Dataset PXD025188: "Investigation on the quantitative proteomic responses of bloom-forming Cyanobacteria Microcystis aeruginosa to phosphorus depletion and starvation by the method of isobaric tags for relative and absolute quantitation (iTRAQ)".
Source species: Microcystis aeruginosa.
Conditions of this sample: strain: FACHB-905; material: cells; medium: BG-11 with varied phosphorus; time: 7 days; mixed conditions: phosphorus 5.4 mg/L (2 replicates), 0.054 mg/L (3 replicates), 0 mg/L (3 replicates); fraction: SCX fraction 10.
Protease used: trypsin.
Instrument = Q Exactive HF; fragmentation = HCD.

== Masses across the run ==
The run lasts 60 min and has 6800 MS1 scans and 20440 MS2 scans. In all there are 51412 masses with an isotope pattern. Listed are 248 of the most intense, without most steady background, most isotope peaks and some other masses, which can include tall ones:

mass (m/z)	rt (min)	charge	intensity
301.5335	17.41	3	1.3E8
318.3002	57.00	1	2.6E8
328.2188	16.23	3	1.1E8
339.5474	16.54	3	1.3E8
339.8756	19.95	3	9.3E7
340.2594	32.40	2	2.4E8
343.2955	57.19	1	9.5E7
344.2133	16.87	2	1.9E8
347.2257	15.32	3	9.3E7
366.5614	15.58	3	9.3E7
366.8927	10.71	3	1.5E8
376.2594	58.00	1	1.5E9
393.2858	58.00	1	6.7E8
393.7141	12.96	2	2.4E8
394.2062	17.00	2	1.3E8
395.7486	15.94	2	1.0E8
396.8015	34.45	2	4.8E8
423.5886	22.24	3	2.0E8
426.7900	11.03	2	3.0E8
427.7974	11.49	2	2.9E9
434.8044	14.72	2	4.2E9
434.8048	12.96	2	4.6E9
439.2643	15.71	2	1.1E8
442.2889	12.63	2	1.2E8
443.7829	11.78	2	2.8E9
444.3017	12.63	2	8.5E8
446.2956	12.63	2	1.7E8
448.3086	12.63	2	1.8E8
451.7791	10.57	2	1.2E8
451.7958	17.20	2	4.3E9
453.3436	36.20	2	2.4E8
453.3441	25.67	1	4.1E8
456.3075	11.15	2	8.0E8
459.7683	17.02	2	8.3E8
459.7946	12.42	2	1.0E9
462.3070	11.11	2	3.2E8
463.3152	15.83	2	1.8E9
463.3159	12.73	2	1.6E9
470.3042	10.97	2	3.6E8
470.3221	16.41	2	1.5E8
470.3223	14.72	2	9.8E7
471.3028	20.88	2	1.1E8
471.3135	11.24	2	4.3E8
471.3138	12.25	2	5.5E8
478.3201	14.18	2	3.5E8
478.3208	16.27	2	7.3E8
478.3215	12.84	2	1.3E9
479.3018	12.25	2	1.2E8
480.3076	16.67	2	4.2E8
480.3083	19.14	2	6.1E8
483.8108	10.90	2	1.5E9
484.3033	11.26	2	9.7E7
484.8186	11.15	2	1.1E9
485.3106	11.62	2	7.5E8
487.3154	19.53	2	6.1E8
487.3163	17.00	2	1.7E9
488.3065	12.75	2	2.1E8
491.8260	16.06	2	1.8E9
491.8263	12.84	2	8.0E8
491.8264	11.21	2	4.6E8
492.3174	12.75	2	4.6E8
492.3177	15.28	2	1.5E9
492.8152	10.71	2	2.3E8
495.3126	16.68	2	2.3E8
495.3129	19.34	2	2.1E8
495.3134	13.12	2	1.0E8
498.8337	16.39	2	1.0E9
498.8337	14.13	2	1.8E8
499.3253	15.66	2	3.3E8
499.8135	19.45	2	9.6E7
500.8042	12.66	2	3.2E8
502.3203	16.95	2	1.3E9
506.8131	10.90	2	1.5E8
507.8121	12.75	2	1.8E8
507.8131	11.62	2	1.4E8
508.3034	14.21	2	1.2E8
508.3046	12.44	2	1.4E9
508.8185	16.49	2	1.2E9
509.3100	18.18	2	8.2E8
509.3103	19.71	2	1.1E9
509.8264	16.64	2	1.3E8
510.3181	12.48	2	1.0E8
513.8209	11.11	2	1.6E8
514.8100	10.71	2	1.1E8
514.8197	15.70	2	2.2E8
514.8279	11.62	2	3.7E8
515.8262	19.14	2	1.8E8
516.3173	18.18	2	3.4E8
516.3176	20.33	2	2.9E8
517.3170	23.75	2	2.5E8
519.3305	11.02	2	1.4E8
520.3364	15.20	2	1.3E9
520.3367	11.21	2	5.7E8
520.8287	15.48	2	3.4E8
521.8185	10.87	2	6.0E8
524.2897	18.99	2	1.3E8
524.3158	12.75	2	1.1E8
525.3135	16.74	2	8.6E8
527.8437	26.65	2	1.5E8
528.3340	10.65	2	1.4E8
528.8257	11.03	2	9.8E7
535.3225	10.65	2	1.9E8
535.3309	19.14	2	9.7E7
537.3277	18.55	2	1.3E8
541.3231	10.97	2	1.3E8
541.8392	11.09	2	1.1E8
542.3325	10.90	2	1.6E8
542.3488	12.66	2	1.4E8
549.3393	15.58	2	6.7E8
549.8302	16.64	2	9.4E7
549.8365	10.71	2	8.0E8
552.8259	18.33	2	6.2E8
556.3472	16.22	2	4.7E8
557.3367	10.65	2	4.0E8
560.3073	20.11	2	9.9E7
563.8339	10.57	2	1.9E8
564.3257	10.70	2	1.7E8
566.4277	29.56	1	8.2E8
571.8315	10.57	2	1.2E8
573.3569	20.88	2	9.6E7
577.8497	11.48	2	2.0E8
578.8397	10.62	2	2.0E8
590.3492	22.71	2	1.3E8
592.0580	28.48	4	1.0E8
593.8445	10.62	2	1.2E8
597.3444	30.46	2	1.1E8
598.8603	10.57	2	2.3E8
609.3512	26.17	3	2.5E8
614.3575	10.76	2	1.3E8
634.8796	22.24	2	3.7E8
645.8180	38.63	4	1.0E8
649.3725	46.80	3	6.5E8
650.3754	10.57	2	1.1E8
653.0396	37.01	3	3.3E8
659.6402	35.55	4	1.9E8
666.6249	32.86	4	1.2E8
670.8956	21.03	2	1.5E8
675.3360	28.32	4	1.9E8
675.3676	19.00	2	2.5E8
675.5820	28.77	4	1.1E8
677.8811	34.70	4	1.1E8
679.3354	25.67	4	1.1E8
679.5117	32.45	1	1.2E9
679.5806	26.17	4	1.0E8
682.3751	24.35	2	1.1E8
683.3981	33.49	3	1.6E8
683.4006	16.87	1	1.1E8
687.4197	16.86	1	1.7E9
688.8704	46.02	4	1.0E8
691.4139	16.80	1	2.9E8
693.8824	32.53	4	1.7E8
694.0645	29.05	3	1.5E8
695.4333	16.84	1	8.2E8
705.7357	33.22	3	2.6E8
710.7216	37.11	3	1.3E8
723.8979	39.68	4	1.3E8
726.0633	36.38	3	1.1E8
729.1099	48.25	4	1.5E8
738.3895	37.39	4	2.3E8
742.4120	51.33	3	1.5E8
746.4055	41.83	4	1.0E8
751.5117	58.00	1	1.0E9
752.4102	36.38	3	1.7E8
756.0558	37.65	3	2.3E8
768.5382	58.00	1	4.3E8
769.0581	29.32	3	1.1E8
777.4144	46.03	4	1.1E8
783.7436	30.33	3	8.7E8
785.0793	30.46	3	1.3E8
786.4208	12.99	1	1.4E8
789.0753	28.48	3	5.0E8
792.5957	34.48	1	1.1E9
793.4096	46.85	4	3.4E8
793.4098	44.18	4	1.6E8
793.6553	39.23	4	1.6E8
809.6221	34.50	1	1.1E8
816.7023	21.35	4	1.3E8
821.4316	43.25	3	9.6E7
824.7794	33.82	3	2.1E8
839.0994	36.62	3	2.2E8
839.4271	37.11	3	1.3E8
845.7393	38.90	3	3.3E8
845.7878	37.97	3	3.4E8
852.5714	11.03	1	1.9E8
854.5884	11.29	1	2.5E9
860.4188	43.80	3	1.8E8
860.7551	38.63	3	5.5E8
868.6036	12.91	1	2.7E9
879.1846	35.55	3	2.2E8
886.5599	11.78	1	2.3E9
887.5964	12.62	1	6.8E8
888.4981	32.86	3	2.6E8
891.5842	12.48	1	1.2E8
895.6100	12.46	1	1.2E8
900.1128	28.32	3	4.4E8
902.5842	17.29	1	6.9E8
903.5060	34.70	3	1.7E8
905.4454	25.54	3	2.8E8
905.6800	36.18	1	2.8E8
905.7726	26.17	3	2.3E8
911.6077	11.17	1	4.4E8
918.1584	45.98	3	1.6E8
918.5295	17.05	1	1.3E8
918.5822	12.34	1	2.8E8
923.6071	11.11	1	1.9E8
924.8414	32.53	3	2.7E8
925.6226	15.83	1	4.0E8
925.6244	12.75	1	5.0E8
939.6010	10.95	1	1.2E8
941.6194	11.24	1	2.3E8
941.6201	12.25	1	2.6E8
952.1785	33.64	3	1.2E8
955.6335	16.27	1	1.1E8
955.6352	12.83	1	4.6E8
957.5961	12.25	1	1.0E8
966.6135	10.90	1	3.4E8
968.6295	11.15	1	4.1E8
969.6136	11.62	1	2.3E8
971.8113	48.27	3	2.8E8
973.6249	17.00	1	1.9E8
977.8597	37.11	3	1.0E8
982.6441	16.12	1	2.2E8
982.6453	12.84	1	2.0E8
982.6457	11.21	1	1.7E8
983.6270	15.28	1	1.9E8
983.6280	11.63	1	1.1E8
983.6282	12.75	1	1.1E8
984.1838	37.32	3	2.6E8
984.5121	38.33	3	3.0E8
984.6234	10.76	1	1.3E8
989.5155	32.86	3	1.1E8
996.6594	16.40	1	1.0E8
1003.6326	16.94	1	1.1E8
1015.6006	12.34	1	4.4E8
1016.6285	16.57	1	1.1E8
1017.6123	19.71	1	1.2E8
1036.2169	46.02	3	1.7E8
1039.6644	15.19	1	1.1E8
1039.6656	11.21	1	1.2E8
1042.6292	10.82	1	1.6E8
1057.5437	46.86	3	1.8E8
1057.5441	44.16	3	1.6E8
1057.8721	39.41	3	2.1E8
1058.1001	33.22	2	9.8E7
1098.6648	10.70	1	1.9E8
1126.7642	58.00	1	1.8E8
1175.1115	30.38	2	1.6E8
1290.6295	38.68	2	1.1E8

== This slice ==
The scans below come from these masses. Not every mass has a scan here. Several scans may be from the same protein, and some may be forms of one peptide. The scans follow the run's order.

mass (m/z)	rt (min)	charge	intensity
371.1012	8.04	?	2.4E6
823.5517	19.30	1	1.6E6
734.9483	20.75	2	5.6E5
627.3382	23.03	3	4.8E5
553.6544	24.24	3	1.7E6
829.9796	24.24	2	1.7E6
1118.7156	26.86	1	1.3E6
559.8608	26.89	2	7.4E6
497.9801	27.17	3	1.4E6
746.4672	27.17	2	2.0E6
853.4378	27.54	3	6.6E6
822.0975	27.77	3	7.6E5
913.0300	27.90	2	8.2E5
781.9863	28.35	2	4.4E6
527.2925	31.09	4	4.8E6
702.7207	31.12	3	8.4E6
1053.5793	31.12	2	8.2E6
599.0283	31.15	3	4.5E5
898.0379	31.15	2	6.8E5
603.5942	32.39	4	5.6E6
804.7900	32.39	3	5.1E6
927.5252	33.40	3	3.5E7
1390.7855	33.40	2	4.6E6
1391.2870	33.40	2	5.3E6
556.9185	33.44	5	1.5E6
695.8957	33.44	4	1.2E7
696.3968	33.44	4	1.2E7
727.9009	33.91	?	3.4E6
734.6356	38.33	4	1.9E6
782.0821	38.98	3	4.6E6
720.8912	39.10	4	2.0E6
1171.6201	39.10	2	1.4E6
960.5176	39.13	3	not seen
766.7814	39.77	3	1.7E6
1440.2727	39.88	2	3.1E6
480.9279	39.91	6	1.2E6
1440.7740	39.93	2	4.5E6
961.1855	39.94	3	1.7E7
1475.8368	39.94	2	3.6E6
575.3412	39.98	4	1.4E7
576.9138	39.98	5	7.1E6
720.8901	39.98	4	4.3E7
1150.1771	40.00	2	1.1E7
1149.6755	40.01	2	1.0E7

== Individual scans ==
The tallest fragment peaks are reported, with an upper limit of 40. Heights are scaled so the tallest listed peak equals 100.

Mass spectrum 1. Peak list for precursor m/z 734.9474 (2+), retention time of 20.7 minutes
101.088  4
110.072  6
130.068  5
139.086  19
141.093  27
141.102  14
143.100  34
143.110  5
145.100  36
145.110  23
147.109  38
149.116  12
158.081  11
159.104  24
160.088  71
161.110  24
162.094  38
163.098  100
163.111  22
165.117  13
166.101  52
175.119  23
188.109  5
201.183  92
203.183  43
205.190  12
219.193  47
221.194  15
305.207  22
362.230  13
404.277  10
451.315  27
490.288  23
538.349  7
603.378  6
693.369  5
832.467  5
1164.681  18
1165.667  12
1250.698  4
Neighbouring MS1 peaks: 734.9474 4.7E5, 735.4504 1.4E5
Interpretation: (+304.21)-GQLTQVSK(+304.21)
Reliability: 90%
Next best: n/a
From: Fructose-1,6-bisphosphate aldolase (fbaA, B0JLP5)
Assignments:
ion	m/z
y1+	451.315
y2+	538.349
b1+	362.230
b2+	490.288
b3+	603.378
b5+	832.467
whole tag	305.207

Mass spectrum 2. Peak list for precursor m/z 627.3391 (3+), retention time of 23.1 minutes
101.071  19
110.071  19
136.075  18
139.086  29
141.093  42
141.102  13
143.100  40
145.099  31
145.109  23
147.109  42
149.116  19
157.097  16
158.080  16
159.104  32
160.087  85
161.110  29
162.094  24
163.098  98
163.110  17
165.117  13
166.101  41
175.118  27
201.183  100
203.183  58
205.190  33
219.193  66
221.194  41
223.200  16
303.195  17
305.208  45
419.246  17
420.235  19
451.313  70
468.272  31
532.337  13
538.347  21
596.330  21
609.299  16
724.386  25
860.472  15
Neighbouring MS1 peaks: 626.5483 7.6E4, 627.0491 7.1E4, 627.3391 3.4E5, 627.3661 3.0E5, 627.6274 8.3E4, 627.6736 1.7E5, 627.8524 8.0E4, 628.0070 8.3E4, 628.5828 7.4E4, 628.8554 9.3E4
Interpretation: (+304.21)-YQQFGTAGNASK(+304.21)
Reliability: 90%
Next best: n/a
From: Fructose-1,6-bisphosphate aldolase (fbaA, B0JLP5)
Assignments:
ion	m/z
y1+	451.313
y2+	538.347
b1+	468.272
b2+	596.330
b3+	724.386
immonium Q	101.071
immonium Y	136.075
whole tag	305.208

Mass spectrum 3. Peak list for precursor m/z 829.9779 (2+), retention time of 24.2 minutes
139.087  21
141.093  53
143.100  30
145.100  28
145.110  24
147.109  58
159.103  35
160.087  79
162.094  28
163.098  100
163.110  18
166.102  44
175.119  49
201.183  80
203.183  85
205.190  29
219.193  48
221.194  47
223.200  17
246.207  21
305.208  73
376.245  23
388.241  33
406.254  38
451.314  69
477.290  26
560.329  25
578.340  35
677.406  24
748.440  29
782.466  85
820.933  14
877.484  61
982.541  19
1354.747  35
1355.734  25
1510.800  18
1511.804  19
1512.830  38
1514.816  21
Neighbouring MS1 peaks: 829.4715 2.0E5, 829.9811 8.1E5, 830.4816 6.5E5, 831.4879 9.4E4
Interpretation: (+304.21)-TATVAEPSFK(+304.21)
Reliability: 99%
Next best: n/a
From: Carboxysome assembly protein CcmM (ccmM, B0JVM0)
Assignments:
ion	m/z
y1+	451.314
y4+	782.466
y6+	982.541
b1+	406.254
b2+	477.290
b3+	578.340
b4+	677.406
b5+	748.440
b6+	877.484
b3-H2O+	560.329
whole tag	305.208

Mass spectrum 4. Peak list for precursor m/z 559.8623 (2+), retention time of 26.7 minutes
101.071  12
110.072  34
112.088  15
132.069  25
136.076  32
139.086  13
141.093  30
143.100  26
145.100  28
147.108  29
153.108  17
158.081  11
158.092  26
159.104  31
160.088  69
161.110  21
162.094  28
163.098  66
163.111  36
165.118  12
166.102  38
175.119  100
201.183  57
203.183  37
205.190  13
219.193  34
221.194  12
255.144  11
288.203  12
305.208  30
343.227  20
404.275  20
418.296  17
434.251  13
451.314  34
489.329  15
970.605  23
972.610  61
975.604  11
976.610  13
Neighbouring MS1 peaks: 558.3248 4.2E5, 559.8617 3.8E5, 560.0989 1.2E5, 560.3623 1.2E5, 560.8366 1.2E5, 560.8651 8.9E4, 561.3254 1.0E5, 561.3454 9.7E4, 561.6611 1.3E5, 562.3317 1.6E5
Interpretation: (+304.21)-LAITAAVR
Reliability: 90%
Next best: n/a
From: Fructose-1,6-bisphosphate aldolase (fbaA, B0JLP5)
Assignments:
ion	m/z
y1+	175.119
b1+	418.296
b2+	489.329
y1-NH3+	158.092
immonium R-NH3	112.088

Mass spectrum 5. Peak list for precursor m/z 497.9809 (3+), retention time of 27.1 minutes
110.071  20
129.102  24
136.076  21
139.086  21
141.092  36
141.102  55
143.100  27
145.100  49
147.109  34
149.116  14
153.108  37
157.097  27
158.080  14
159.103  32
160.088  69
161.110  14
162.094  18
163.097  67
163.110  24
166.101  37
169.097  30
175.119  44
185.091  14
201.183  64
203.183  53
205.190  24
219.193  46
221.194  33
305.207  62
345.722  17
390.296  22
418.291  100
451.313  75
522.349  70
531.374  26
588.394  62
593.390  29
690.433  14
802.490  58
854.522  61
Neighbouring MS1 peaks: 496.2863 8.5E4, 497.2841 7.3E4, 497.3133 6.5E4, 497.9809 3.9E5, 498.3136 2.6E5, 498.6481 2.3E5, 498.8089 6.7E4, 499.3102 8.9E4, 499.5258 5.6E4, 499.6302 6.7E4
Interpretation: (+304.21)-LIGVDPAAK(+304.21)
Reliability: 99%
Next best: n/a
From: Carboxysome assembly protein CcmM (ccmM, B0JVM0)
Assignments:
ion	m/z
y1+	451.313
y2+	522.349
y3+	593.390
y4+	690.433
y4++	345.722
b1+	418.291
b2+	531.374
b3+	588.394
b5+	802.490
a1+	390.296
whole tag	305.207

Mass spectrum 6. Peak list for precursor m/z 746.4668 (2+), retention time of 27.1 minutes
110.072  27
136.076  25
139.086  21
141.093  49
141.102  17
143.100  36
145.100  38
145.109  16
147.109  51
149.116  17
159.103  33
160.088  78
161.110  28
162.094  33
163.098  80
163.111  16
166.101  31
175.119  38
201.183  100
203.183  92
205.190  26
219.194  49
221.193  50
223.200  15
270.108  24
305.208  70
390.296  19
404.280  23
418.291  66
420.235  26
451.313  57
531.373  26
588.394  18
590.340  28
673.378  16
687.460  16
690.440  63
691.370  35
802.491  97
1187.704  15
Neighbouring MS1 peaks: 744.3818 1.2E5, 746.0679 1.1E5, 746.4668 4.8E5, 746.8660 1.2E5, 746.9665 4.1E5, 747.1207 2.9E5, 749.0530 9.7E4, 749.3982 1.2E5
The same neutral mass as scan 5, in a different charge state and at about the same time. Shared peaks include that scan's b1+, b2+, b3+, b5+, y1+ and y4+.
Interpretation: (+304.21)-LIGVDPAAK(+304.21)
Reliability: 99%
Next best: n/a
From: Carboxysome assembly protein CcmM (ccmM, B0JVM0)
Assignments:
ion	m/z
y1+	451.313
y4+	690.440
b1+	418.291
b2+	531.373
b3+	588.394
b4+	687.460
b5+	802.491
a1+	390.296
whole tag	305.208

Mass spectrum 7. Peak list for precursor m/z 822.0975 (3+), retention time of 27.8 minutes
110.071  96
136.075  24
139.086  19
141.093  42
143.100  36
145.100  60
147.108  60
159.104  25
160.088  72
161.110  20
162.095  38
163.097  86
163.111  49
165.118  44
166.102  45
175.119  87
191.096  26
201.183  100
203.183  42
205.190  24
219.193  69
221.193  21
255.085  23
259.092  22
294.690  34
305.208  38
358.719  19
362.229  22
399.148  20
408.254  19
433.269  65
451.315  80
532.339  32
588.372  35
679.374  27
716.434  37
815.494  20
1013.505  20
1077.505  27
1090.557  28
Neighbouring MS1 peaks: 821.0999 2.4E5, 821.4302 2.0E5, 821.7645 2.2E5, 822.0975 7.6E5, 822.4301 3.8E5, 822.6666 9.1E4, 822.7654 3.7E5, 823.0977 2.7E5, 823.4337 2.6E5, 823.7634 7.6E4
Interpretation: (+304.21)-QVM(+15.99)GPEDIAIC(+57.02)DVGAHK(+304.21)
Reliability: 99%
Next best: n/a
From: Acetolactate synthase (ilvB, B0JPB2)
Assignments:
ion	m/z
y1+	451.315
y2+	588.372
y2++	294.690
y4+	716.434
y4++	358.719
y5+	815.494
y5++	408.254
y7+	1090.557
b1+	433.269
b2+	532.339
b3+	679.374
b7+	1077.505
GPED internal	399.148
immonium H	110.071
whole tag	305.208

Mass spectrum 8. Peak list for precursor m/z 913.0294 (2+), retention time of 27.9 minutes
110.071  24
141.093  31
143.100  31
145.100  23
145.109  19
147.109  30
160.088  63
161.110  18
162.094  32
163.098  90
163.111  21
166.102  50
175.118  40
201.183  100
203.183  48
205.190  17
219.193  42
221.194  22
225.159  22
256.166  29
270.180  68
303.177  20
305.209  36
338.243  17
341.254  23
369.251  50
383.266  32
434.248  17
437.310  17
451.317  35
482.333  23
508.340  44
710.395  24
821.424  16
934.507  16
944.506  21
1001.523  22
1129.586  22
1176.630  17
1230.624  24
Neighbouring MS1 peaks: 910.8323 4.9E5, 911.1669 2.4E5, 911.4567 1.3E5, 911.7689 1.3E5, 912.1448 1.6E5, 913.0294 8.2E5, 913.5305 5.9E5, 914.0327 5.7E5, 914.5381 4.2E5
Interpretation: IGVVLLTGAGPHSDGK(+304.21)
Reliability: 99%
Next best: n/a
From: 1,4-dihydroxy-2-naphthoyl-CoA synthase (menB, B0JUG0)
Assignments:
ion	m/z
y1+	451.317
y2+	508.340
y4+	710.395
y6+	944.506
y7+	1001.523
y9+	1129.586
y10+	1230.624
b3+	270.180
b4+	369.251
b5+	482.333
a4+	341.254
GVV internal	256.166
immonium H	110.071

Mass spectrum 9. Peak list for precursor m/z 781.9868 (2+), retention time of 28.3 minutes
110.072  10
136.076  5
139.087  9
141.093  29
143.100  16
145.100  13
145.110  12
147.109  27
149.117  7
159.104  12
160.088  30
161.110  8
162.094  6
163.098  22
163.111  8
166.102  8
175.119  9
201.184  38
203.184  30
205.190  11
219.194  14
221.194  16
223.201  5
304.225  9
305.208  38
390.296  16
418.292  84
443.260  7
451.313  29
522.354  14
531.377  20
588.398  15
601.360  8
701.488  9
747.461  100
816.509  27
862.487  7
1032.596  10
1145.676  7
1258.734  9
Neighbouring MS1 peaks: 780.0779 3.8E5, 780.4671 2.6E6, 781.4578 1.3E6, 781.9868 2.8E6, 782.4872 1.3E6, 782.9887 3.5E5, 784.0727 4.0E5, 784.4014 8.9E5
Interpretation: (+304.21)-LIGIDPQAK(+304.21)
Reliability: 99%
Next best: n/a
From: Carboxysome assembly protein CcmM (ccmM, B0JVM0)
Assignments:
ion	m/z
y1+	451.313
y2+	522.354
y4+	747.461
y5+	862.487
y7+	1032.596
y8+	1145.676
b1+	418.292
b2+	531.377
b3+	588.398
b4+	701.488
b5+	816.509
a1+	390.296

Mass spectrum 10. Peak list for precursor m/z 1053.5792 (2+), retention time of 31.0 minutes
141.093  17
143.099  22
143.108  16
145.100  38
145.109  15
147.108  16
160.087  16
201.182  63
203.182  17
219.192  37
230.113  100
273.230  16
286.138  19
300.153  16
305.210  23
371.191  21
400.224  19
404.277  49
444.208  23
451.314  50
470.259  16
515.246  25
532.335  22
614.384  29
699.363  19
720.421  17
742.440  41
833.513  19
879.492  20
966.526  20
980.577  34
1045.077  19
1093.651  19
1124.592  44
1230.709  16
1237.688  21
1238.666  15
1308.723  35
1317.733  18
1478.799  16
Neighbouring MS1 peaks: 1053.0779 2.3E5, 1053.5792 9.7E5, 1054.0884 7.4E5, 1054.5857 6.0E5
Interpretation: TQVDALAVAIGTSHGAYK(+304.21)
Reliability: 99%
Next best: n/a
From: Fructose-1,6-bisphosphate aldolase (fbaA, B0JLP5)
Assignments:
ion	m/z
y1+	451.314
y2+	614.384
y4+	742.440
y5+	879.492
y6+	966.526
y8+	1124.592
y9+	1237.688
y10+	1308.723
y12+	1478.799
b2+	230.113
b4+	444.208
b5+	515.246
b7+	699.363
precursor-NH3++	1045.077
VDA internal	286.138
DAL internal	300.153
DALA internal	371.191
whole tag	305.210

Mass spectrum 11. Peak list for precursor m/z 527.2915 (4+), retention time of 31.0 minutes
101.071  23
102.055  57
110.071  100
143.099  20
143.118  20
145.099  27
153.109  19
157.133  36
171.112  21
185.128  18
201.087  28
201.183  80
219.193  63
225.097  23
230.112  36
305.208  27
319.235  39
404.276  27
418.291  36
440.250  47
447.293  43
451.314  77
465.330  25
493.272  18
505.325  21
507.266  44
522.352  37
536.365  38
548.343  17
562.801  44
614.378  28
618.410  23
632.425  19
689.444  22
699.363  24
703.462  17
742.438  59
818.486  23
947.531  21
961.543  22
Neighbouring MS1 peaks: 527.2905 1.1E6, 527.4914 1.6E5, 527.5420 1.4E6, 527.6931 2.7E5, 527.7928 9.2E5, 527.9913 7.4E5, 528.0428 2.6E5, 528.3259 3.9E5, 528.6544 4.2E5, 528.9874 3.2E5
The same neutral mass as scan 10, at another charge and at about the same time. Recurring here: that scan's b2+, b7+, y1+, y2+ and y4+.
Interpretation: TQVDALAVAIGTSHGAYK(+304.21)
Reliability: 90%
Next best: n/a
From: Fructose-1,6-bisphosphate aldolase (fbaA, B0JLP5)
Assignments:
ion	m/z
y1+	451.314
y2+	614.378
y4+	742.438
y5++	440.250
y8++	562.801
b2+	230.112
b7+	699.363
immonium Q	101.071
immonium H	110.071
whole tag	305.208

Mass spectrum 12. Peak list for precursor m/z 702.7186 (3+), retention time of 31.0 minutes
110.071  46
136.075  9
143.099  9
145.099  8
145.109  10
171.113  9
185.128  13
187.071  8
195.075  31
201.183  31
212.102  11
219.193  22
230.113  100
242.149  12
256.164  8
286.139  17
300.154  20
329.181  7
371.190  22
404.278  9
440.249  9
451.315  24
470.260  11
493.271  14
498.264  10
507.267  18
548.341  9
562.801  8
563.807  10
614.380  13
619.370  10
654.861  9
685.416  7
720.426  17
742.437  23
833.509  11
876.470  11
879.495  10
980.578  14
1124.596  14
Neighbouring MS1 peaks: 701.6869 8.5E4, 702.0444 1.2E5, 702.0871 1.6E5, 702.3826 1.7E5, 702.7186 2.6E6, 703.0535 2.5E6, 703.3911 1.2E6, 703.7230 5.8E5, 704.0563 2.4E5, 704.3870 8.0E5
The same neutral mass as scan 11, at another charge and at about the same time. The peaks in common include scan 11's b2+, y1+, y2+, y4+, y5++ and y8++.
Interpretation: TQVDALAVAIGTSHGAYK(+304.21)
Reliability: 99%
Next best: n/a
From: Fructose-1,6-bisphosphate aldolase (fbaA, B0JLP5)
Assignments:
ion	m/z
y1+	451.315
y2+	614.380
y3+	685.416
y4+	742.437
y5+	879.495
y5++	440.249
y8+	1124.596
y8++	562.801
y10++	654.861
b2+	230.113
b3+	329.181
b2-H2O+	212.102
AV internal	171.113
AL internal	185.128
DA internal	187.071
AVA internal	242.149
ALA internal	256.164
VDA internal	286.139
DAL internal	300.154
DALA internal	371.190
immonium H	110.071
immonium Y	136.075

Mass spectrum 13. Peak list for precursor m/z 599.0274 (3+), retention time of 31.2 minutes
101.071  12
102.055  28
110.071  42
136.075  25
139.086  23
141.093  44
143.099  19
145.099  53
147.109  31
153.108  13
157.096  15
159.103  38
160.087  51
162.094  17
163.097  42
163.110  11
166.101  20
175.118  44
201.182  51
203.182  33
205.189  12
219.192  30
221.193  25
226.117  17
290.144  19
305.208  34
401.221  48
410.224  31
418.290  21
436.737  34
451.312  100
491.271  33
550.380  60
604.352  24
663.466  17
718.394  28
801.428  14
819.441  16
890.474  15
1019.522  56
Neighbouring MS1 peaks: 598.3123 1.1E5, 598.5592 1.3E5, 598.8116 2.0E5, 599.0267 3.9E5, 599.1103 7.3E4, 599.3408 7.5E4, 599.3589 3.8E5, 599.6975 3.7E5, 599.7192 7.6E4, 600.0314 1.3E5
Interpretation: (+304.21)-GELNTAELLVK(+304.21)
Reliability: 99%
Next best: n/a
From: Acetolactate synthase (ilvB, B0JPB2)
Assignments:
ion	m/z
y1+	451.312
y2+	550.380
y3+	663.466
b2+	491.271
b3+	604.352
b4+	718.394
b5+	819.441
b6+	890.474
b7+	1019.522
b5-H2O+	801.428
immonium E	102.055
whole tag	305.208

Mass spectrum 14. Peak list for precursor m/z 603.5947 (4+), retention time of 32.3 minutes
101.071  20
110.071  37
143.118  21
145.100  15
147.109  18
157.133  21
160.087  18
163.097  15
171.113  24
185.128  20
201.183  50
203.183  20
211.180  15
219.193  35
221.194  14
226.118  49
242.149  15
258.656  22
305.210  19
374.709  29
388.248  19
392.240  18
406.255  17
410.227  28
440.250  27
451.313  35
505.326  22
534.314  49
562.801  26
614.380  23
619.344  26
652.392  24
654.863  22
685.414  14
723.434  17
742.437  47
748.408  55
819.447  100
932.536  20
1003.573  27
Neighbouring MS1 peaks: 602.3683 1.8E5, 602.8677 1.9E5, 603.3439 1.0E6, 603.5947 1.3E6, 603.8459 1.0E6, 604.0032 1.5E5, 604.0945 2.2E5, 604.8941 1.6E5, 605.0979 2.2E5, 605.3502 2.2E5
Interpretation: (+304.21)-TQVDALAVAIGTSHGAYK(+304.21) via the M+1 peak
Reliability: 99%
Next best: n/a
From: Fructose-1,6-bisphosphate aldolase (fbaA, B0JLP5)
Assignments:
ion	m/z
y1+	451.313
y2+	614.380
y3+	685.414
y4+	742.437
y5++	440.250
y8++	562.801
y9++	619.344
y10++	654.863
b1+	406.255
b2+	534.314
b4+	748.408
b5+	819.447
b6+	932.536
b7+	1003.573
AV-CO internal	143.118
AL-CO internal	157.133
AV internal	171.113
AL internal	185.128
AVA internal	242.149
immonium Q	101.071
immonium H	110.071
whole tag	305.210

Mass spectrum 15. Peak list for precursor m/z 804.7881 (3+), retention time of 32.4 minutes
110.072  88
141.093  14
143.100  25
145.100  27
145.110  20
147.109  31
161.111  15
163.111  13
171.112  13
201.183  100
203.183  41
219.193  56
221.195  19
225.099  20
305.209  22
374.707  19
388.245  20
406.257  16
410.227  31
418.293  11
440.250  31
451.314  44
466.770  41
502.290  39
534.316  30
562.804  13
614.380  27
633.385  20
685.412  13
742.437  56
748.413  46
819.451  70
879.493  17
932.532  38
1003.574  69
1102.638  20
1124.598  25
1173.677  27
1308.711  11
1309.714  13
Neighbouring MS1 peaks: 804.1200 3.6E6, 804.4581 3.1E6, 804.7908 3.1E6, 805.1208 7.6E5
Interpretation: (+304.21)-TQVDALAVAIGTSHGAYK(+304.21) via the M+2 peak
Reliability: 99%
Next best: n/a
From: Fructose-1,6-bisphosphate aldolase (fbaA, B0JLP5)
Assignments:
ion	m/z
y1+	451.314
y2+	614.380
y3+	685.412
y4+	742.437
y5+	879.493
y5++	440.250
y8+	1124.598
y8++	562.804
y10+	1308.711
b1+	406.257
b2+	534.316
b3+	633.385
b4+	748.413
b5+	819.451
b6+	932.532
b7+	1003.574
b8+	1102.638
b9+	1173.677
AV internal	171.112
SH internal	225.099
immonium H	110.072
whole tag	305.209
y10+ M+1	1309.714

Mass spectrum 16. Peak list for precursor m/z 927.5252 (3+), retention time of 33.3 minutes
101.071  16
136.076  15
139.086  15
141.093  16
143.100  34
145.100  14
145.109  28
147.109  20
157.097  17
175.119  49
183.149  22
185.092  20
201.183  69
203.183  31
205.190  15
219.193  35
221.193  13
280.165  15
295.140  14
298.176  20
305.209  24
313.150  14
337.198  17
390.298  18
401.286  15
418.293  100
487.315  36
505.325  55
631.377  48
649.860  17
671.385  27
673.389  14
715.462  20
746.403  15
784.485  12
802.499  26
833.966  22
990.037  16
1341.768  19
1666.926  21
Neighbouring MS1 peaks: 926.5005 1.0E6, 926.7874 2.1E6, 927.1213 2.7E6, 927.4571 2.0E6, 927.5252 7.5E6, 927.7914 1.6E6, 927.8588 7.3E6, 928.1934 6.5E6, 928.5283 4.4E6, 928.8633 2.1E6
Interpretation: (+304.21)-LSPISPSQPIDYK(+304.21)DTELLR
Reliability: 99%
Next best: n/a
From: Small ribosomal subunit protein bS18 (rpsR, B0JVN4)
Assignments:
ion	m/z
y1+	175.119
y3+	401.286
y5+	631.377
y6+	746.403
y8+	1341.768
y8++	671.385
y11+	1666.926
y11++	833.966
y14++	990.037
b1+	418.293
b2+	505.325
b4+	715.462
b5+	802.499
b2-H2O+	487.315
b5-H2O+	784.485
a1+	390.298
SP-CO internal	157.097
SP internal	185.092
SPI-H2O internal	280.165
PSQ-H2O internal	295.140
SPI internal	298.176
PSQ internal	313.150
immonium Q	101.071
immonium Y	136.076
whole tag	305.209

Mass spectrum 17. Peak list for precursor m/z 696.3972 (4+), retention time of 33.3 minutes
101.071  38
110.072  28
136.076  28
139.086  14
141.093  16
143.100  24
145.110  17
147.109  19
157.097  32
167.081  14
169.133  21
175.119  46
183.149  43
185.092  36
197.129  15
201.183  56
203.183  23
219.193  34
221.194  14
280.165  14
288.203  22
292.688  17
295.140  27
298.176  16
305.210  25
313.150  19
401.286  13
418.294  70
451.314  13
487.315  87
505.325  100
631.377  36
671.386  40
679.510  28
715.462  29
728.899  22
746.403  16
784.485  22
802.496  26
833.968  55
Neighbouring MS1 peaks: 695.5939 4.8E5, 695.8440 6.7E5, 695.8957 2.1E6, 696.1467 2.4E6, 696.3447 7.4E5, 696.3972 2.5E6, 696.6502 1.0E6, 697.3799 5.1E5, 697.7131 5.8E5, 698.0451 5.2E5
Interpretation: (+304.21)-LSPISPSQPIDYK(+304.21)DTELLR via the M+2 peak
Reliability: 98%
Next best: n/a
From: Small ribosomal subunit protein bS18 (rpsR, B0JVN4)
Assignments:
ion	m/z
y1+	175.119
y2+	288.203
y3+	401.286
y5+	631.377
y6+	746.403
y8++	671.386
y9++	728.899
y11++	833.968
b1+	418.294
b2+	505.325
b4+	715.462
b5+	802.496
b2-H2O+	487.315
b5-H2O+	784.485
SP-CO internal	157.097
SP-H2O internal	167.081
SP internal	185.092
SPI-H2O internal	280.165
PSQ-H2O internal	295.140
SPI internal	298.176
PSQ internal	313.150
immonium Q	101.071
immonium Y	136.076
whole tag	305.210

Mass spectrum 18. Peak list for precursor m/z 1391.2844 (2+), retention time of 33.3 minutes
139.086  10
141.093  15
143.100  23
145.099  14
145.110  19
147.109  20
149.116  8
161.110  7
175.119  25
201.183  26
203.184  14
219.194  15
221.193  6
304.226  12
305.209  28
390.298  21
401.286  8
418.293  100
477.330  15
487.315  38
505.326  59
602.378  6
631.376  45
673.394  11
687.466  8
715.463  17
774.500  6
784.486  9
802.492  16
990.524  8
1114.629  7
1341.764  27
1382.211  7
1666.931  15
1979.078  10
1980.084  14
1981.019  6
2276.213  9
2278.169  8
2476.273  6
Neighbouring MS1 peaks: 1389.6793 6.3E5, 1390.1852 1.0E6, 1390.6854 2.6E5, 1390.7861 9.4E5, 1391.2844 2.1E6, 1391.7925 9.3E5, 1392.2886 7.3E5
Interpretation: (+304.21)-LSPISPSQPIDYK(+304.21)DTELLR via the M+1 peak
Reliability: 99%
Next best: n/a
From: Small ribosomal subunit protein bS18 (rpsR, B0JVN4)
Assignments:
ion	m/z
y1+	175.119
y3+	401.286
y5+	631.376
y8+	1341.764
y11+	1666.931
y14+	1979.078
y17+	2276.213
b1+	418.293
b2+	505.326
b3+	602.378
b4+	715.463
b5+	802.492
b8+	1114.629
b2-H2O+	487.315
b5-H2O+	784.486
a1+	390.298
a2+	477.330
a4+	687.466
a5+	774.500
y14+ M+1	1980.084

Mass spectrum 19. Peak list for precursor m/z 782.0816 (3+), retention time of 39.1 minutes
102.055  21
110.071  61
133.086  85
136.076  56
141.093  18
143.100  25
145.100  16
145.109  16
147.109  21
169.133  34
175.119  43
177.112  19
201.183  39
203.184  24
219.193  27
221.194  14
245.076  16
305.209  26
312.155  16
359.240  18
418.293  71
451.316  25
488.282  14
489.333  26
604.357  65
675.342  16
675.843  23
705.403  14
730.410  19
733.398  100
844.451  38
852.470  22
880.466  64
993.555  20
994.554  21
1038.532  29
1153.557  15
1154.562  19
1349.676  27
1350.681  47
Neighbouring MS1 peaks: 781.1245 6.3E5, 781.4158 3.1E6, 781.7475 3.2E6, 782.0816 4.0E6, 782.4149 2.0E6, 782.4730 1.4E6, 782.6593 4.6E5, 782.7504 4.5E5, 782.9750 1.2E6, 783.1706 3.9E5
Interpretation: (+304.21)-LADEFIPVN(+0.98)GHNLEELAR via the M+2 peak
Reliability: 90%
Next best: n/a
From: Potassium-transporting ATPase ATP-binding subunit (kdpB, B0JJ96)
Assignments:
ion	m/z
y1+	175.119
y3+	359.240
y4+	488.282
y6+	730.410
y7+	844.451
y9+	1038.532
y10+	1153.557
y12+	1349.676
y12++	675.342
b1+	418.293
b2+	489.333
b3+	604.357
b4+	733.398
b5+	880.466
b6+	993.555
a4+	705.403
a5+	852.470
DE internal	245.076
PVN(+0.98) internal	312.155
immonium E	102.055
immonium H	110.071
y12++ M+1	675.843
b6+ M+1	994.554
y10+ M+1	1154.562
y12+ M+1	1350.681

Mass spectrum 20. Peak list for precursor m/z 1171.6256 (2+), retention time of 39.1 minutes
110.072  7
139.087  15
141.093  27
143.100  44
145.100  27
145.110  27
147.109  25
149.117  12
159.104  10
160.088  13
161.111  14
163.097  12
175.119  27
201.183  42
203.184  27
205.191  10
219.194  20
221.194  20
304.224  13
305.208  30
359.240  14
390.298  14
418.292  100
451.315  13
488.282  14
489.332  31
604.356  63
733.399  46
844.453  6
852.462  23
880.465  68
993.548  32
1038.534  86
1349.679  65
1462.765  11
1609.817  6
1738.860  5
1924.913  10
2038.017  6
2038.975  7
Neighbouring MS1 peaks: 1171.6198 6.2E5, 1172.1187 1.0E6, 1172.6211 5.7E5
Interpretation: (+304.21)-LADEFIPVN(+0.98)GHNLEELAR
Reliability: 98%
Next best: n/a
From: Potassium-transporting ATPase ATP-binding subunit (kdpB, B0JJ96)
Assignments:
ion	m/z
y1+	175.119
y3+	359.240
y4+	488.282
y7+	844.453
y9+	1038.534
y12+	1349.679
y13+	1462.765
y14+	1609.817
y15+	1738.860
y17+	1924.913
b1+	418.292
b2+	489.332
b3+	604.356
b4+	733.399
b5+	880.465
b6+	993.548
a1+	390.298
immonium H	110.072
whole tag	305.208

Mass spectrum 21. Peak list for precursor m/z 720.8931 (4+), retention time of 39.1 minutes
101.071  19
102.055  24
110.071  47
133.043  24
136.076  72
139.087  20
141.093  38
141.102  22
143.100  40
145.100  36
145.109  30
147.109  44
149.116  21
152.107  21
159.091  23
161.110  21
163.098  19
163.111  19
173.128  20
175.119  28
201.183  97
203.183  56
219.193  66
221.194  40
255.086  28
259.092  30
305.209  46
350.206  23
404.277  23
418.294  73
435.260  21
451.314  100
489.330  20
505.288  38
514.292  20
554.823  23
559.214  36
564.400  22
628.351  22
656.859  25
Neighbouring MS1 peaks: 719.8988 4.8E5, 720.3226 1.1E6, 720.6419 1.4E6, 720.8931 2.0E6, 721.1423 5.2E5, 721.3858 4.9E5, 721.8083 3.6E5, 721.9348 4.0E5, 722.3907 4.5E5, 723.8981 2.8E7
Interpretation: (+304.21)-VAHSIGASVEGELGC(+57.02)LGSLETGK(+304.21) via the M+1 peak
Reliability: 65%
Next best: another sequence or form 35%
From: Fructose-1,6-bisphosphate aldolase (fbaA, B0JLP5), if the peptide is right
Assignments:
ion	m/z
y1+	451.314
y8++	554.823
b1+	404.277
b4++	350.206
b6++	435.260
b8++	514.292
b10++	628.351
b11++	656.859
b8-H2O++	505.288
immonium E	102.055
immonium H	110.071
immonium C(cam)	133.043
whole tag	305.209

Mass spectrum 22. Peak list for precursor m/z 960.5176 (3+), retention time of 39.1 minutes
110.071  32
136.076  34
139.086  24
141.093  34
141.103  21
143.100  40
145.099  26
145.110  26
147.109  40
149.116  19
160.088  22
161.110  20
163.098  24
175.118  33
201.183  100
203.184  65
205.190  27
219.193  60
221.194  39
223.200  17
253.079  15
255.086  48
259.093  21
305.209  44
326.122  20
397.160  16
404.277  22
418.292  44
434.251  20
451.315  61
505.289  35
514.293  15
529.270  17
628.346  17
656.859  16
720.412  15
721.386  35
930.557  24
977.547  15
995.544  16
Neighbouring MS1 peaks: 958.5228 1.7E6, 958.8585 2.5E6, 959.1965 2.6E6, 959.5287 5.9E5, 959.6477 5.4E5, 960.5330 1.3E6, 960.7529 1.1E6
Interpretation: (+304.21)-VAHSIGASVEGELGC(+57.02)LGSLETGK(+304.21)
Reliability: 90%
Next best: n/a
From: Fructose-1,6-bisphosphate aldolase (fbaA, B0JLP5)
Assignments:
ion	m/z
y1+	451.315
b1+	404.277
b8++	514.293
b10++	628.346
b11++	656.859
b12++	721.386
y4-H2O+	720.412
y7-H2O+	977.547
b8-H2O++	505.289
immonium H	110.071
whole tag	305.209

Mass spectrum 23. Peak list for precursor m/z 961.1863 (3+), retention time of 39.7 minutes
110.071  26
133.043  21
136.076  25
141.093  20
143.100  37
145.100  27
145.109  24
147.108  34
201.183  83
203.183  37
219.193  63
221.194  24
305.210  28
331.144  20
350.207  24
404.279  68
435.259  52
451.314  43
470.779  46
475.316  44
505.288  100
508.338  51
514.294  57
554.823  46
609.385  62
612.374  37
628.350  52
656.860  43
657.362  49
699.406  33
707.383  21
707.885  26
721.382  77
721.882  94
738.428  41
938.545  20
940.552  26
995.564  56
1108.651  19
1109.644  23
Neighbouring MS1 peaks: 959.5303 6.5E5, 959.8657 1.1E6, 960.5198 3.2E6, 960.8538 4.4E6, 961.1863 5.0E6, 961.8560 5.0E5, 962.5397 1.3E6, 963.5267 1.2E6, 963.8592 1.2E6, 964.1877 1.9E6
Interpretation: (+304.21)-VAHSIGASVEGELGC(+57.02)LGSLETGK(+304.21) via the M+2 peak
Reliability: 99%
Next best: n/a
From: Fructose-1,6-bisphosphate aldolase (fbaA, B0JLP5)
Assignments:
ion	m/z
y1+	451.314
y2+	508.338
y3+	609.385
y4+	738.428
y6+	938.545
y7+	995.564
y8+	1108.651
y8++	554.823
b1+	404.279
b2+	475.316
b3+	612.374
b4+	699.406
b4++	350.207
b6++	435.259
b7+	940.552
b7++	470.779
b8++	514.294
b10++	628.350
b11++	656.860
b12++	721.382
b8-H2O++	505.288
LGC(+57.02) internal	331.144
immonium H	110.071
immonium C(cam)	133.043
whole tag	305.210
b11++ M+1	657.362
b12++ M+1	721.882

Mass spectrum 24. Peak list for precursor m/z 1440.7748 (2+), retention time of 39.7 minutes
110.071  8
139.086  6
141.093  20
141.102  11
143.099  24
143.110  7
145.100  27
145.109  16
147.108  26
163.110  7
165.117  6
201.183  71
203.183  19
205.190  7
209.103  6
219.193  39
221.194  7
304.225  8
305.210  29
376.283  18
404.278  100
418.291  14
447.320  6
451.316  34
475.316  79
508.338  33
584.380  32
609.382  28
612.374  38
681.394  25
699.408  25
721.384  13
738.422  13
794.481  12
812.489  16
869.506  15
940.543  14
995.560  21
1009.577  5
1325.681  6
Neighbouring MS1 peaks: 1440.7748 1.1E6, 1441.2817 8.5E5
Interpretation: (+304.21)-VAHSIGASVEGELGC(+57.02)LGSLETGK(+304.21) via the M+1 peak
Reliability: 99%
Next best: n/a
From: Fructose-1,6-bisphosphate aldolase (fbaA, B0JLP5)
Assignments:
ion	m/z
y1+	451.316
y2+	508.338
y3+	609.382
y4+	738.422
y7+	995.560
y10+	1325.681
b1+	404.278
b2+	475.316
b3+	612.374
b4+	699.408
b5+	812.489
b6+	869.506
b7+	940.543
b12++	721.384
b4-H2O+	681.394
b5-H2O+	794.481
b8-H2O+	1009.577
a1+	376.283
a2+	447.320
a3+	584.380
AH internal	209.103
immonium H	110.071
whole tag	305.210

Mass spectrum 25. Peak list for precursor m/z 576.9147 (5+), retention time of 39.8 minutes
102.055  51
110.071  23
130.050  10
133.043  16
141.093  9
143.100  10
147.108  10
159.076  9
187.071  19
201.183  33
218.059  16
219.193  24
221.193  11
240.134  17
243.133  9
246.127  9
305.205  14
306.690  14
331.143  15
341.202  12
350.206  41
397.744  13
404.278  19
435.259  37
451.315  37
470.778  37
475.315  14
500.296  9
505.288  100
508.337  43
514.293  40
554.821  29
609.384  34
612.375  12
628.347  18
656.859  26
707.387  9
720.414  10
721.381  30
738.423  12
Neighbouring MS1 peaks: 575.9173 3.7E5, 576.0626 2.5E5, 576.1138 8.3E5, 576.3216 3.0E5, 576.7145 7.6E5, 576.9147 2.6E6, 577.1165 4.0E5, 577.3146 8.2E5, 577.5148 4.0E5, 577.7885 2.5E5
Interpretation: (+304.21)-VAHSIGASVEGELGC(+57.02)LGSLETGK(+304.21) via the M+1 peak
Reliability: 99%
Next best: n/a
From: Fructose-1,6-bisphosphate aldolase (fbaA, B0JLP5)
Assignments:
ion	m/z
y1+	451.315
y2+	508.337
y3+	609.384
y4+	738.423
y8++	554.821
b1+	404.278
b2+	475.315
b3+	612.375
b3++	306.690
b4++	350.206
b6++	435.259
b7++	470.778
b8++	514.293
b10++	628.347
b11++	656.859
b12++	721.381
y4-H2O+	720.414
b4-H2O++	341.202
b5-H2O++	397.744
b8-H2O++	505.288
AS internal	159.076
EG internal	187.071
GC(+57.02) internal	218.059
EL internal	243.133
LGC(+57.02) internal	331.143
immonium E	102.055
immonium H	110.071
immonium C(cam)	133.043

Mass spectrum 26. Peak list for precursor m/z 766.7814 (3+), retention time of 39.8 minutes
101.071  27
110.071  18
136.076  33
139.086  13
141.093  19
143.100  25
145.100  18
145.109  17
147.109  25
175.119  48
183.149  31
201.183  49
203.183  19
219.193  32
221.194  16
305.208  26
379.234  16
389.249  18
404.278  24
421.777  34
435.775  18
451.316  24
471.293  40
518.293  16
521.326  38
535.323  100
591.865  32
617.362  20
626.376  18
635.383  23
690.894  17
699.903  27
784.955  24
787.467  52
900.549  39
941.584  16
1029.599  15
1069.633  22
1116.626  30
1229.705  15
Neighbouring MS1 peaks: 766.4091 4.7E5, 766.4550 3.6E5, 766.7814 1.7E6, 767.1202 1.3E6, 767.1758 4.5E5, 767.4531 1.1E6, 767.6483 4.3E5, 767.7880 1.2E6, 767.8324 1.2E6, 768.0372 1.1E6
Interpretation: (+304.21)-ARPQIAQLSELGLVELTR
Reliability: 99%
Next best: n/a
From: Ribonuclease E (rne, B0JV08)
Assignments:
ion	m/z
y1+	175.119
y3+	389.249
y4+	518.293
y5+	617.362
y7+	787.467
y8+	900.549
y9+	1029.599
y10+	1116.626
y11+	1229.705
b4++	379.234
b5++	435.775
b6+	941.584
b6++	471.293
b7+	1069.633
b7++	535.323
b8++	591.865
b9++	635.383
b10++	699.903
b12++	784.955
b9-H2O++	626.376
b10-H2O++	690.894
immonium Q	101.071

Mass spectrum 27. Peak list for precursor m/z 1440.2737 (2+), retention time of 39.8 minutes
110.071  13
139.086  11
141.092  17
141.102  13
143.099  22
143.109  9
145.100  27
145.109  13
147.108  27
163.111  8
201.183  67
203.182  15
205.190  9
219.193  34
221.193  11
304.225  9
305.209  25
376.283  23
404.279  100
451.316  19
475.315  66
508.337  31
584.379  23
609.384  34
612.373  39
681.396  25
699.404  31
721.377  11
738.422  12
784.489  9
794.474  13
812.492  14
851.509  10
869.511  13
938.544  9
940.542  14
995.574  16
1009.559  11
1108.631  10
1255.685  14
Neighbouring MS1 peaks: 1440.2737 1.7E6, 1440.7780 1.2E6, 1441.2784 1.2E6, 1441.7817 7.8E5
The same neutral mass as scan 22, in a different charge state. Recurring here: that scan's b1+, b12++ and y1+.
Interpretation: (+304.21)-VAHSIGASVEGELGC(+57.02)LGSLETGK(+304.21)
Reliability: 99%
Next best: n/a
From: Fructose-1,6-bisphosphate aldolase (fbaA, B0JLP5)
Assignments:
ion	m/z
y1+	451.316
y2+	508.337
y3+	609.384
y4+	738.422
y5+	851.509
y6+	938.544
b1+	404.279
b2+	475.315
b3+	612.373
b4+	699.404
b5+	812.492
b6+	869.511
b7+	940.542
b10+	1255.685
b12++	721.377
b4-H2O+	681.396
b5-H2O+	794.474
b8-H2O+	1009.559
a1+	376.283
a3+	584.379
a5+	784.489
immonium H	110.071
whole tag	305.209

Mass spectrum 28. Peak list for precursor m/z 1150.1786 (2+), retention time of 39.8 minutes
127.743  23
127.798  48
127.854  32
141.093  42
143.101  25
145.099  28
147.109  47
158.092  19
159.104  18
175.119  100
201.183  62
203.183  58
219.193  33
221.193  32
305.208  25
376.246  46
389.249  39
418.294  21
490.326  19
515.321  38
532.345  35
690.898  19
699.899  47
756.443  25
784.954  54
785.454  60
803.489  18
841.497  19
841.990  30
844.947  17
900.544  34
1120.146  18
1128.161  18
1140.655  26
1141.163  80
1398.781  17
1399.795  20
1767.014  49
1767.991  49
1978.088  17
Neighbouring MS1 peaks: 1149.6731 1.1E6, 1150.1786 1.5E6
Interpretation: (+304.21)-ARPQIAQLSELGLVELTR via the M+1 peak
Reliability: 90%
Next best: n/a
From: Ribonuclease E (rne, B0JV08)
Assignments:
ion	m/z
y1+	175.119
y3+	389.249
y8+	900.544
y16+	1767.014
b1+	376.246
b2+	532.345
b10+	1398.781
b10++	699.899
b11++	756.443
b12++	784.954
b13++	841.497
y1-NH3+	158.092
b2-NH3+	515.321
b10-H2O++	690.898
precursor-H2O++	1140.655
precursor-NH3++	1141.163
b12++ M+1	785.454
b10+ M+1	1399.795

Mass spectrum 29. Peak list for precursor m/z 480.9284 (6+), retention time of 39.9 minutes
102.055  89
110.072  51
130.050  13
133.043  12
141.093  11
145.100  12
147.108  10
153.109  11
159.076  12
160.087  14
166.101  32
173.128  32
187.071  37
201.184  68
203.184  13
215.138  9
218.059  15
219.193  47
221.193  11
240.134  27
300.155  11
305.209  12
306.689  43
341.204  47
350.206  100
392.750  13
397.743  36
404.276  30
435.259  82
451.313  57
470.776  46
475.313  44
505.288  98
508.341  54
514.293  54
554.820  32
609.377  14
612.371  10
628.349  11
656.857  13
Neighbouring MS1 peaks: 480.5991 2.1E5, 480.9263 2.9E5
Interpretation: (+304.21)-VAHSIGASVEGELGC(+57.02)LGSLETGK(+304.21) via the M+1 peak
Reliability: 99%
Next best: n/a
From: Fructose-1,6-bisphosphate aldolase (fbaA, B0JLP5)
Assignments:
ion	m/z
y1+	451.313
y2+	508.341
y3+	609.377
y8++	554.820
b1+	404.276
b2+	475.313
b3+	612.371
b3++	306.689
b4++	350.206
b6++	435.259
b7++	470.776
b8++	514.293
b10++	628.349
b11++	656.857
b4-H2O++	341.204
b5-H2O++	397.743
b8-H2O++	505.288
AS internal	159.076
EG internal	187.071
GC(+57.02) internal	218.059
GEL internal	300.155
immonium E	102.055
immonium H	110.072
immonium C(cam)	133.043
whole tag	305.209

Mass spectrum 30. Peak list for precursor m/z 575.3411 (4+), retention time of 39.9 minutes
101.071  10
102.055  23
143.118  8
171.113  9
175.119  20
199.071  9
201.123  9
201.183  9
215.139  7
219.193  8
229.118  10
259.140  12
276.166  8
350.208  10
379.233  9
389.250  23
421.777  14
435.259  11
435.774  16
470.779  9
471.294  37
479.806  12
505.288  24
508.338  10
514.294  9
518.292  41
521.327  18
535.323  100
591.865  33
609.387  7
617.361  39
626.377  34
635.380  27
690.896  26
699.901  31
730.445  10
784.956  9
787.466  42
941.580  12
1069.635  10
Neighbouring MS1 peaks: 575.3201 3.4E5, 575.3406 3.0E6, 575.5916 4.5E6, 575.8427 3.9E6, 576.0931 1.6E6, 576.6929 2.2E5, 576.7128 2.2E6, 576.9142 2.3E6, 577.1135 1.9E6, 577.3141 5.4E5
The same neutral mass as scan 26, in a different charge state and at about the same time. Shared peaks include scan 26's b9++, b10++, b12++, y1+, y3+, y4+, y5+ and y7+.
Interpretation: (+304.21)-ARPQIAQLSELGLVELTR
Reliability: 99%
Next best: n/a
From: Ribonuclease E (rne, B0JV08)
Assignments:
ion	m/z
y1+	175.119
y2+	276.166
y3+	389.250
y4+	518.292
y5+	617.361
y6+	730.445
y7+	787.466
b4++	379.233
b5++	435.774
b6+	941.580
b6++	471.294
b7+	1069.635
b7++	535.323
b8++	591.865
b9++	635.380
b10++	699.901
b12++	784.956
y2-NH3+	259.140
b9-H2O++	626.377
b10-H2O++	690.896
LG-CO internal	143.118
LG internal	171.113
LS internal	201.123
LT internal	215.139
VE internal	229.118
immonium Q	101.071
immonium E	102.055

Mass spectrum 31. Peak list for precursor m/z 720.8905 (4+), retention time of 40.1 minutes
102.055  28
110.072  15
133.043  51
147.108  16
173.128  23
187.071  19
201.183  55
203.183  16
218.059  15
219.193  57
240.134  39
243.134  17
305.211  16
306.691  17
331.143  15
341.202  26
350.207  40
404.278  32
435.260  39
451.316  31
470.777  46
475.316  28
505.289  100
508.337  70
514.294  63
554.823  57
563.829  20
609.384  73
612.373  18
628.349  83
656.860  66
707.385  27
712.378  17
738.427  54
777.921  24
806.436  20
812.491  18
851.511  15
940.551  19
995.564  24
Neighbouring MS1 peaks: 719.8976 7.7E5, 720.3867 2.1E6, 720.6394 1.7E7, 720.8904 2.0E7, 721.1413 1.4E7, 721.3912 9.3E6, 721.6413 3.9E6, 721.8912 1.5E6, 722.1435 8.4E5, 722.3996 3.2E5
Interpretation: (+304.21)-VAHSIGASVEGELGC(+57.02)LGSLETGK(+304.21) via the M+1 peak
Reliability: 99%
Next best: n/a
From: Fructose-1,6-bisphosphate aldolase (fbaA, B0JLP5)
Assignments:
ion	m/z
y1+	451.316
y2+	508.337
y3+	609.384
y4+	738.427
y5+	851.511
y7+	995.564
y8++	554.823
b1+	404.278
b2+	475.316
b3+	612.373
b3++	306.691
b4++	350.207
b5+	812.491
b6++	435.260
b7+	940.551
b7++	470.777
b8++	514.294
b9++	563.829
b10++	628.349
b11++	656.860
b13++	777.921
b14++	806.436
b4-H2O++	341.202
b8-H2O++	505.289
b12-H2O++	712.378
EG internal	187.071
GC(+57.02) internal	218.059
EL internal	243.134
LGC(+57.02) internal	331.143
immonium E	102.055
immonium H	110.072
immonium C(cam)	133.043
whole tag	305.211

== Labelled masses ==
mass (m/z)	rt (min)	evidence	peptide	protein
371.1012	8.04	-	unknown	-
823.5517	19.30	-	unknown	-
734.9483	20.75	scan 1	(+304.21)-GQLTQVSK(+304.21)	fbaA
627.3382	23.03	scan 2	(+304.21)-YQQFGTAGNASK(+304.21)	fbaA
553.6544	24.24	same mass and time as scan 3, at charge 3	(+304.21)-TATVAEPSFK(+304.21)	ccmM
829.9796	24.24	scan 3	(+304.21)-TATVAEPSFK(+304.21)	ccmM
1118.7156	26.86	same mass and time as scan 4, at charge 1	(+304.21)-LAITAAVR	fbaA
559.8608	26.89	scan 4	(+304.21)-LAITAAVR	fbaA
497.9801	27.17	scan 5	(+304.21)-LIGVDPAAK(+304.21)	ccmM
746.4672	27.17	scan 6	(+304.21)-LIGVDPAAK(+304.21)	ccmM
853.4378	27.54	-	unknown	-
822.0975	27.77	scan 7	(+304.21)-QVM(+15.99)GPEDIAIC(+57.02)DVGAHK(+304.21)	ilvB
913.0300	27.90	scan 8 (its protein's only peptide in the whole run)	IGVVLLTGAGPHSDGK(+304.21)	menB (rests on one peptide)
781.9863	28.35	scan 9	(+304.21)-LIGIDPQAK(+304.21)	ccmM
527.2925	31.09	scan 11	TQVDALAVAIGTSHGAYK(+304.21)	fbaA
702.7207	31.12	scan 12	TQVDALAVAIGTSHGAYK(+304.21)	fbaA
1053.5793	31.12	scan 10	TQVDALAVAIGTSHGAYK(+304.21)	fbaA
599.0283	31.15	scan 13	(+304.21)-GELNTAELLVK(+304.21)	ilvB
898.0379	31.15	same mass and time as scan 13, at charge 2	(+304.21)-GELNTAELLVK(+304.21)	ilvB
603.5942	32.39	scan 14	(+304.21)-TQVDALAVAIGTSHGAYK(+304.21) via the M+1 peak	fbaA
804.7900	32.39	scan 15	(+304.21)-TQVDALAVAIGTSHGAYK(+304.21) via the M+2 peak	fbaA
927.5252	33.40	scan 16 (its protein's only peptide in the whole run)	(+304.21)-LSPISPSQPIDYK(+304.21)DTELLR	rpsR (rests on one peptide)
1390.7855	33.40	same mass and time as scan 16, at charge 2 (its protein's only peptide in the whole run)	(+304.21)-LSPISPSQPIDYK(+304.21)DTELLR	rpsR (rests on one peptide)
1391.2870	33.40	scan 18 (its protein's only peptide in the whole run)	(+304.21)-LSPISPSQPIDYK(+304.21)DTELLR via the M+1 peak	rpsR (rests on one peptide)
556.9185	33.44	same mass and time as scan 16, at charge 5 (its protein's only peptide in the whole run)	(+304.21)-LSPISPSQPIDYK(+304.21)DTELLR	rpsR (rests on one peptide)
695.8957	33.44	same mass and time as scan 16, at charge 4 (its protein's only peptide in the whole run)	(+304.21)-LSPISPSQPIDYK(+304.21)DTELLR	rpsR (rests on one peptide)
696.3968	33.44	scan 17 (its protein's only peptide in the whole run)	(+304.21)-LSPISPSQPIDYK(+304.21)DTELLR via the M+2 peak	rpsR (rests on one peptide)
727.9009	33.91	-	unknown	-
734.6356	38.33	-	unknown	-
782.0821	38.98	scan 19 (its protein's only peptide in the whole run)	(+304.21)-LADEFIPVN(+0.98)GHNLEELAR via the M+2 peak	kdpB (rests on one peptide)
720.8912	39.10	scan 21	(+304.21)-VAHSIGASVEGELGC(+57.02)LGSLETGK(+304.21) via the M+1 peak (uncertain)	fbaA, if the peptide is right
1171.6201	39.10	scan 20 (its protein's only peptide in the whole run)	(+304.21)-LADEFIPVN(+0.98)GHNLEELAR	kdpB (rests on one peptide)
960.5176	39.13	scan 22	(+304.21)-VAHSIGASVEGELGC(+57.02)LGSLETGK(+304.21)	fbaA
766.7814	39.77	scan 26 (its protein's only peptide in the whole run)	(+304.21)-ARPQIAQLSELGLVELTR	rne (rests on one peptide)
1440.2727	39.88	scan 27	(+304.21)-VAHSIGASVEGELGC(+57.02)LGSLETGK(+304.21)	fbaA
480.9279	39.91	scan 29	(+304.21)-VAHSIGASVEGELGC(+57.02)LGSLETGK(+304.21) via the M+1 peak	fbaA
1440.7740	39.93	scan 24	(+304.21)-VAHSIGASVEGELGC(+57.02)LGSLETGK(+304.21) via the M+1 peak	fbaA
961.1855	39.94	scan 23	(+304.21)-VAHSIGASVEGELGC(+57.02)LGSLETGK(+304.21) via the M+2 peak	fbaA
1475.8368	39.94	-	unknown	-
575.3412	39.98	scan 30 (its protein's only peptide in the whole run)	(+304.21)-ARPQIAQLSELGLVELTR	rne (rests on one peptide)
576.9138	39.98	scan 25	(+304.21)-VAHSIGASVEGELGC(+57.02)LGSLETGK(+304.21) via the M+1 peak	fbaA
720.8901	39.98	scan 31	(+304.21)-VAHSIGASVEGELGC(+57.02)LGSLETGK(+304.21) via the M+1 peak	fbaA
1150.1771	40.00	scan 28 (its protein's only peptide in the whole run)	(+304.21)-ARPQIAQLSELGLVELTR via the M+1 peak	rne (rests on one peptide)
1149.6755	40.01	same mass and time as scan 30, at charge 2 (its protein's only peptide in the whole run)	(+304.21)-ARPQIAQLSELGLVELTR	rne (rests on one peptide)

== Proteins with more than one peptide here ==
- Scans 1, 2, 4, 10, 11, 12, 14, 15, 22, 23, 24, 25, 27, 29 and 31: 5 peptides of Fructose-1,6-bisphosphate aldolase (fbaA, B0JLP5). These scans cover residues 131-153, 185-202, 282-289, 320-331 and 347-354 of its 359 residues. Scan 21 may belong here too.
- Scans 3, 5, 6 and 9: 3 peptides of Carboxysome assembly protein CcmM (ccmM, B0JVM0). These scans cover residues 288-296, 395-403 and 541-550 of its 652 residues.
- Scans 7 and 13: 2 peptides of Acetolactate synthase (ilvB, B0JPB2). These scans cover residues 2-12 and 370-386 of its 550 residues.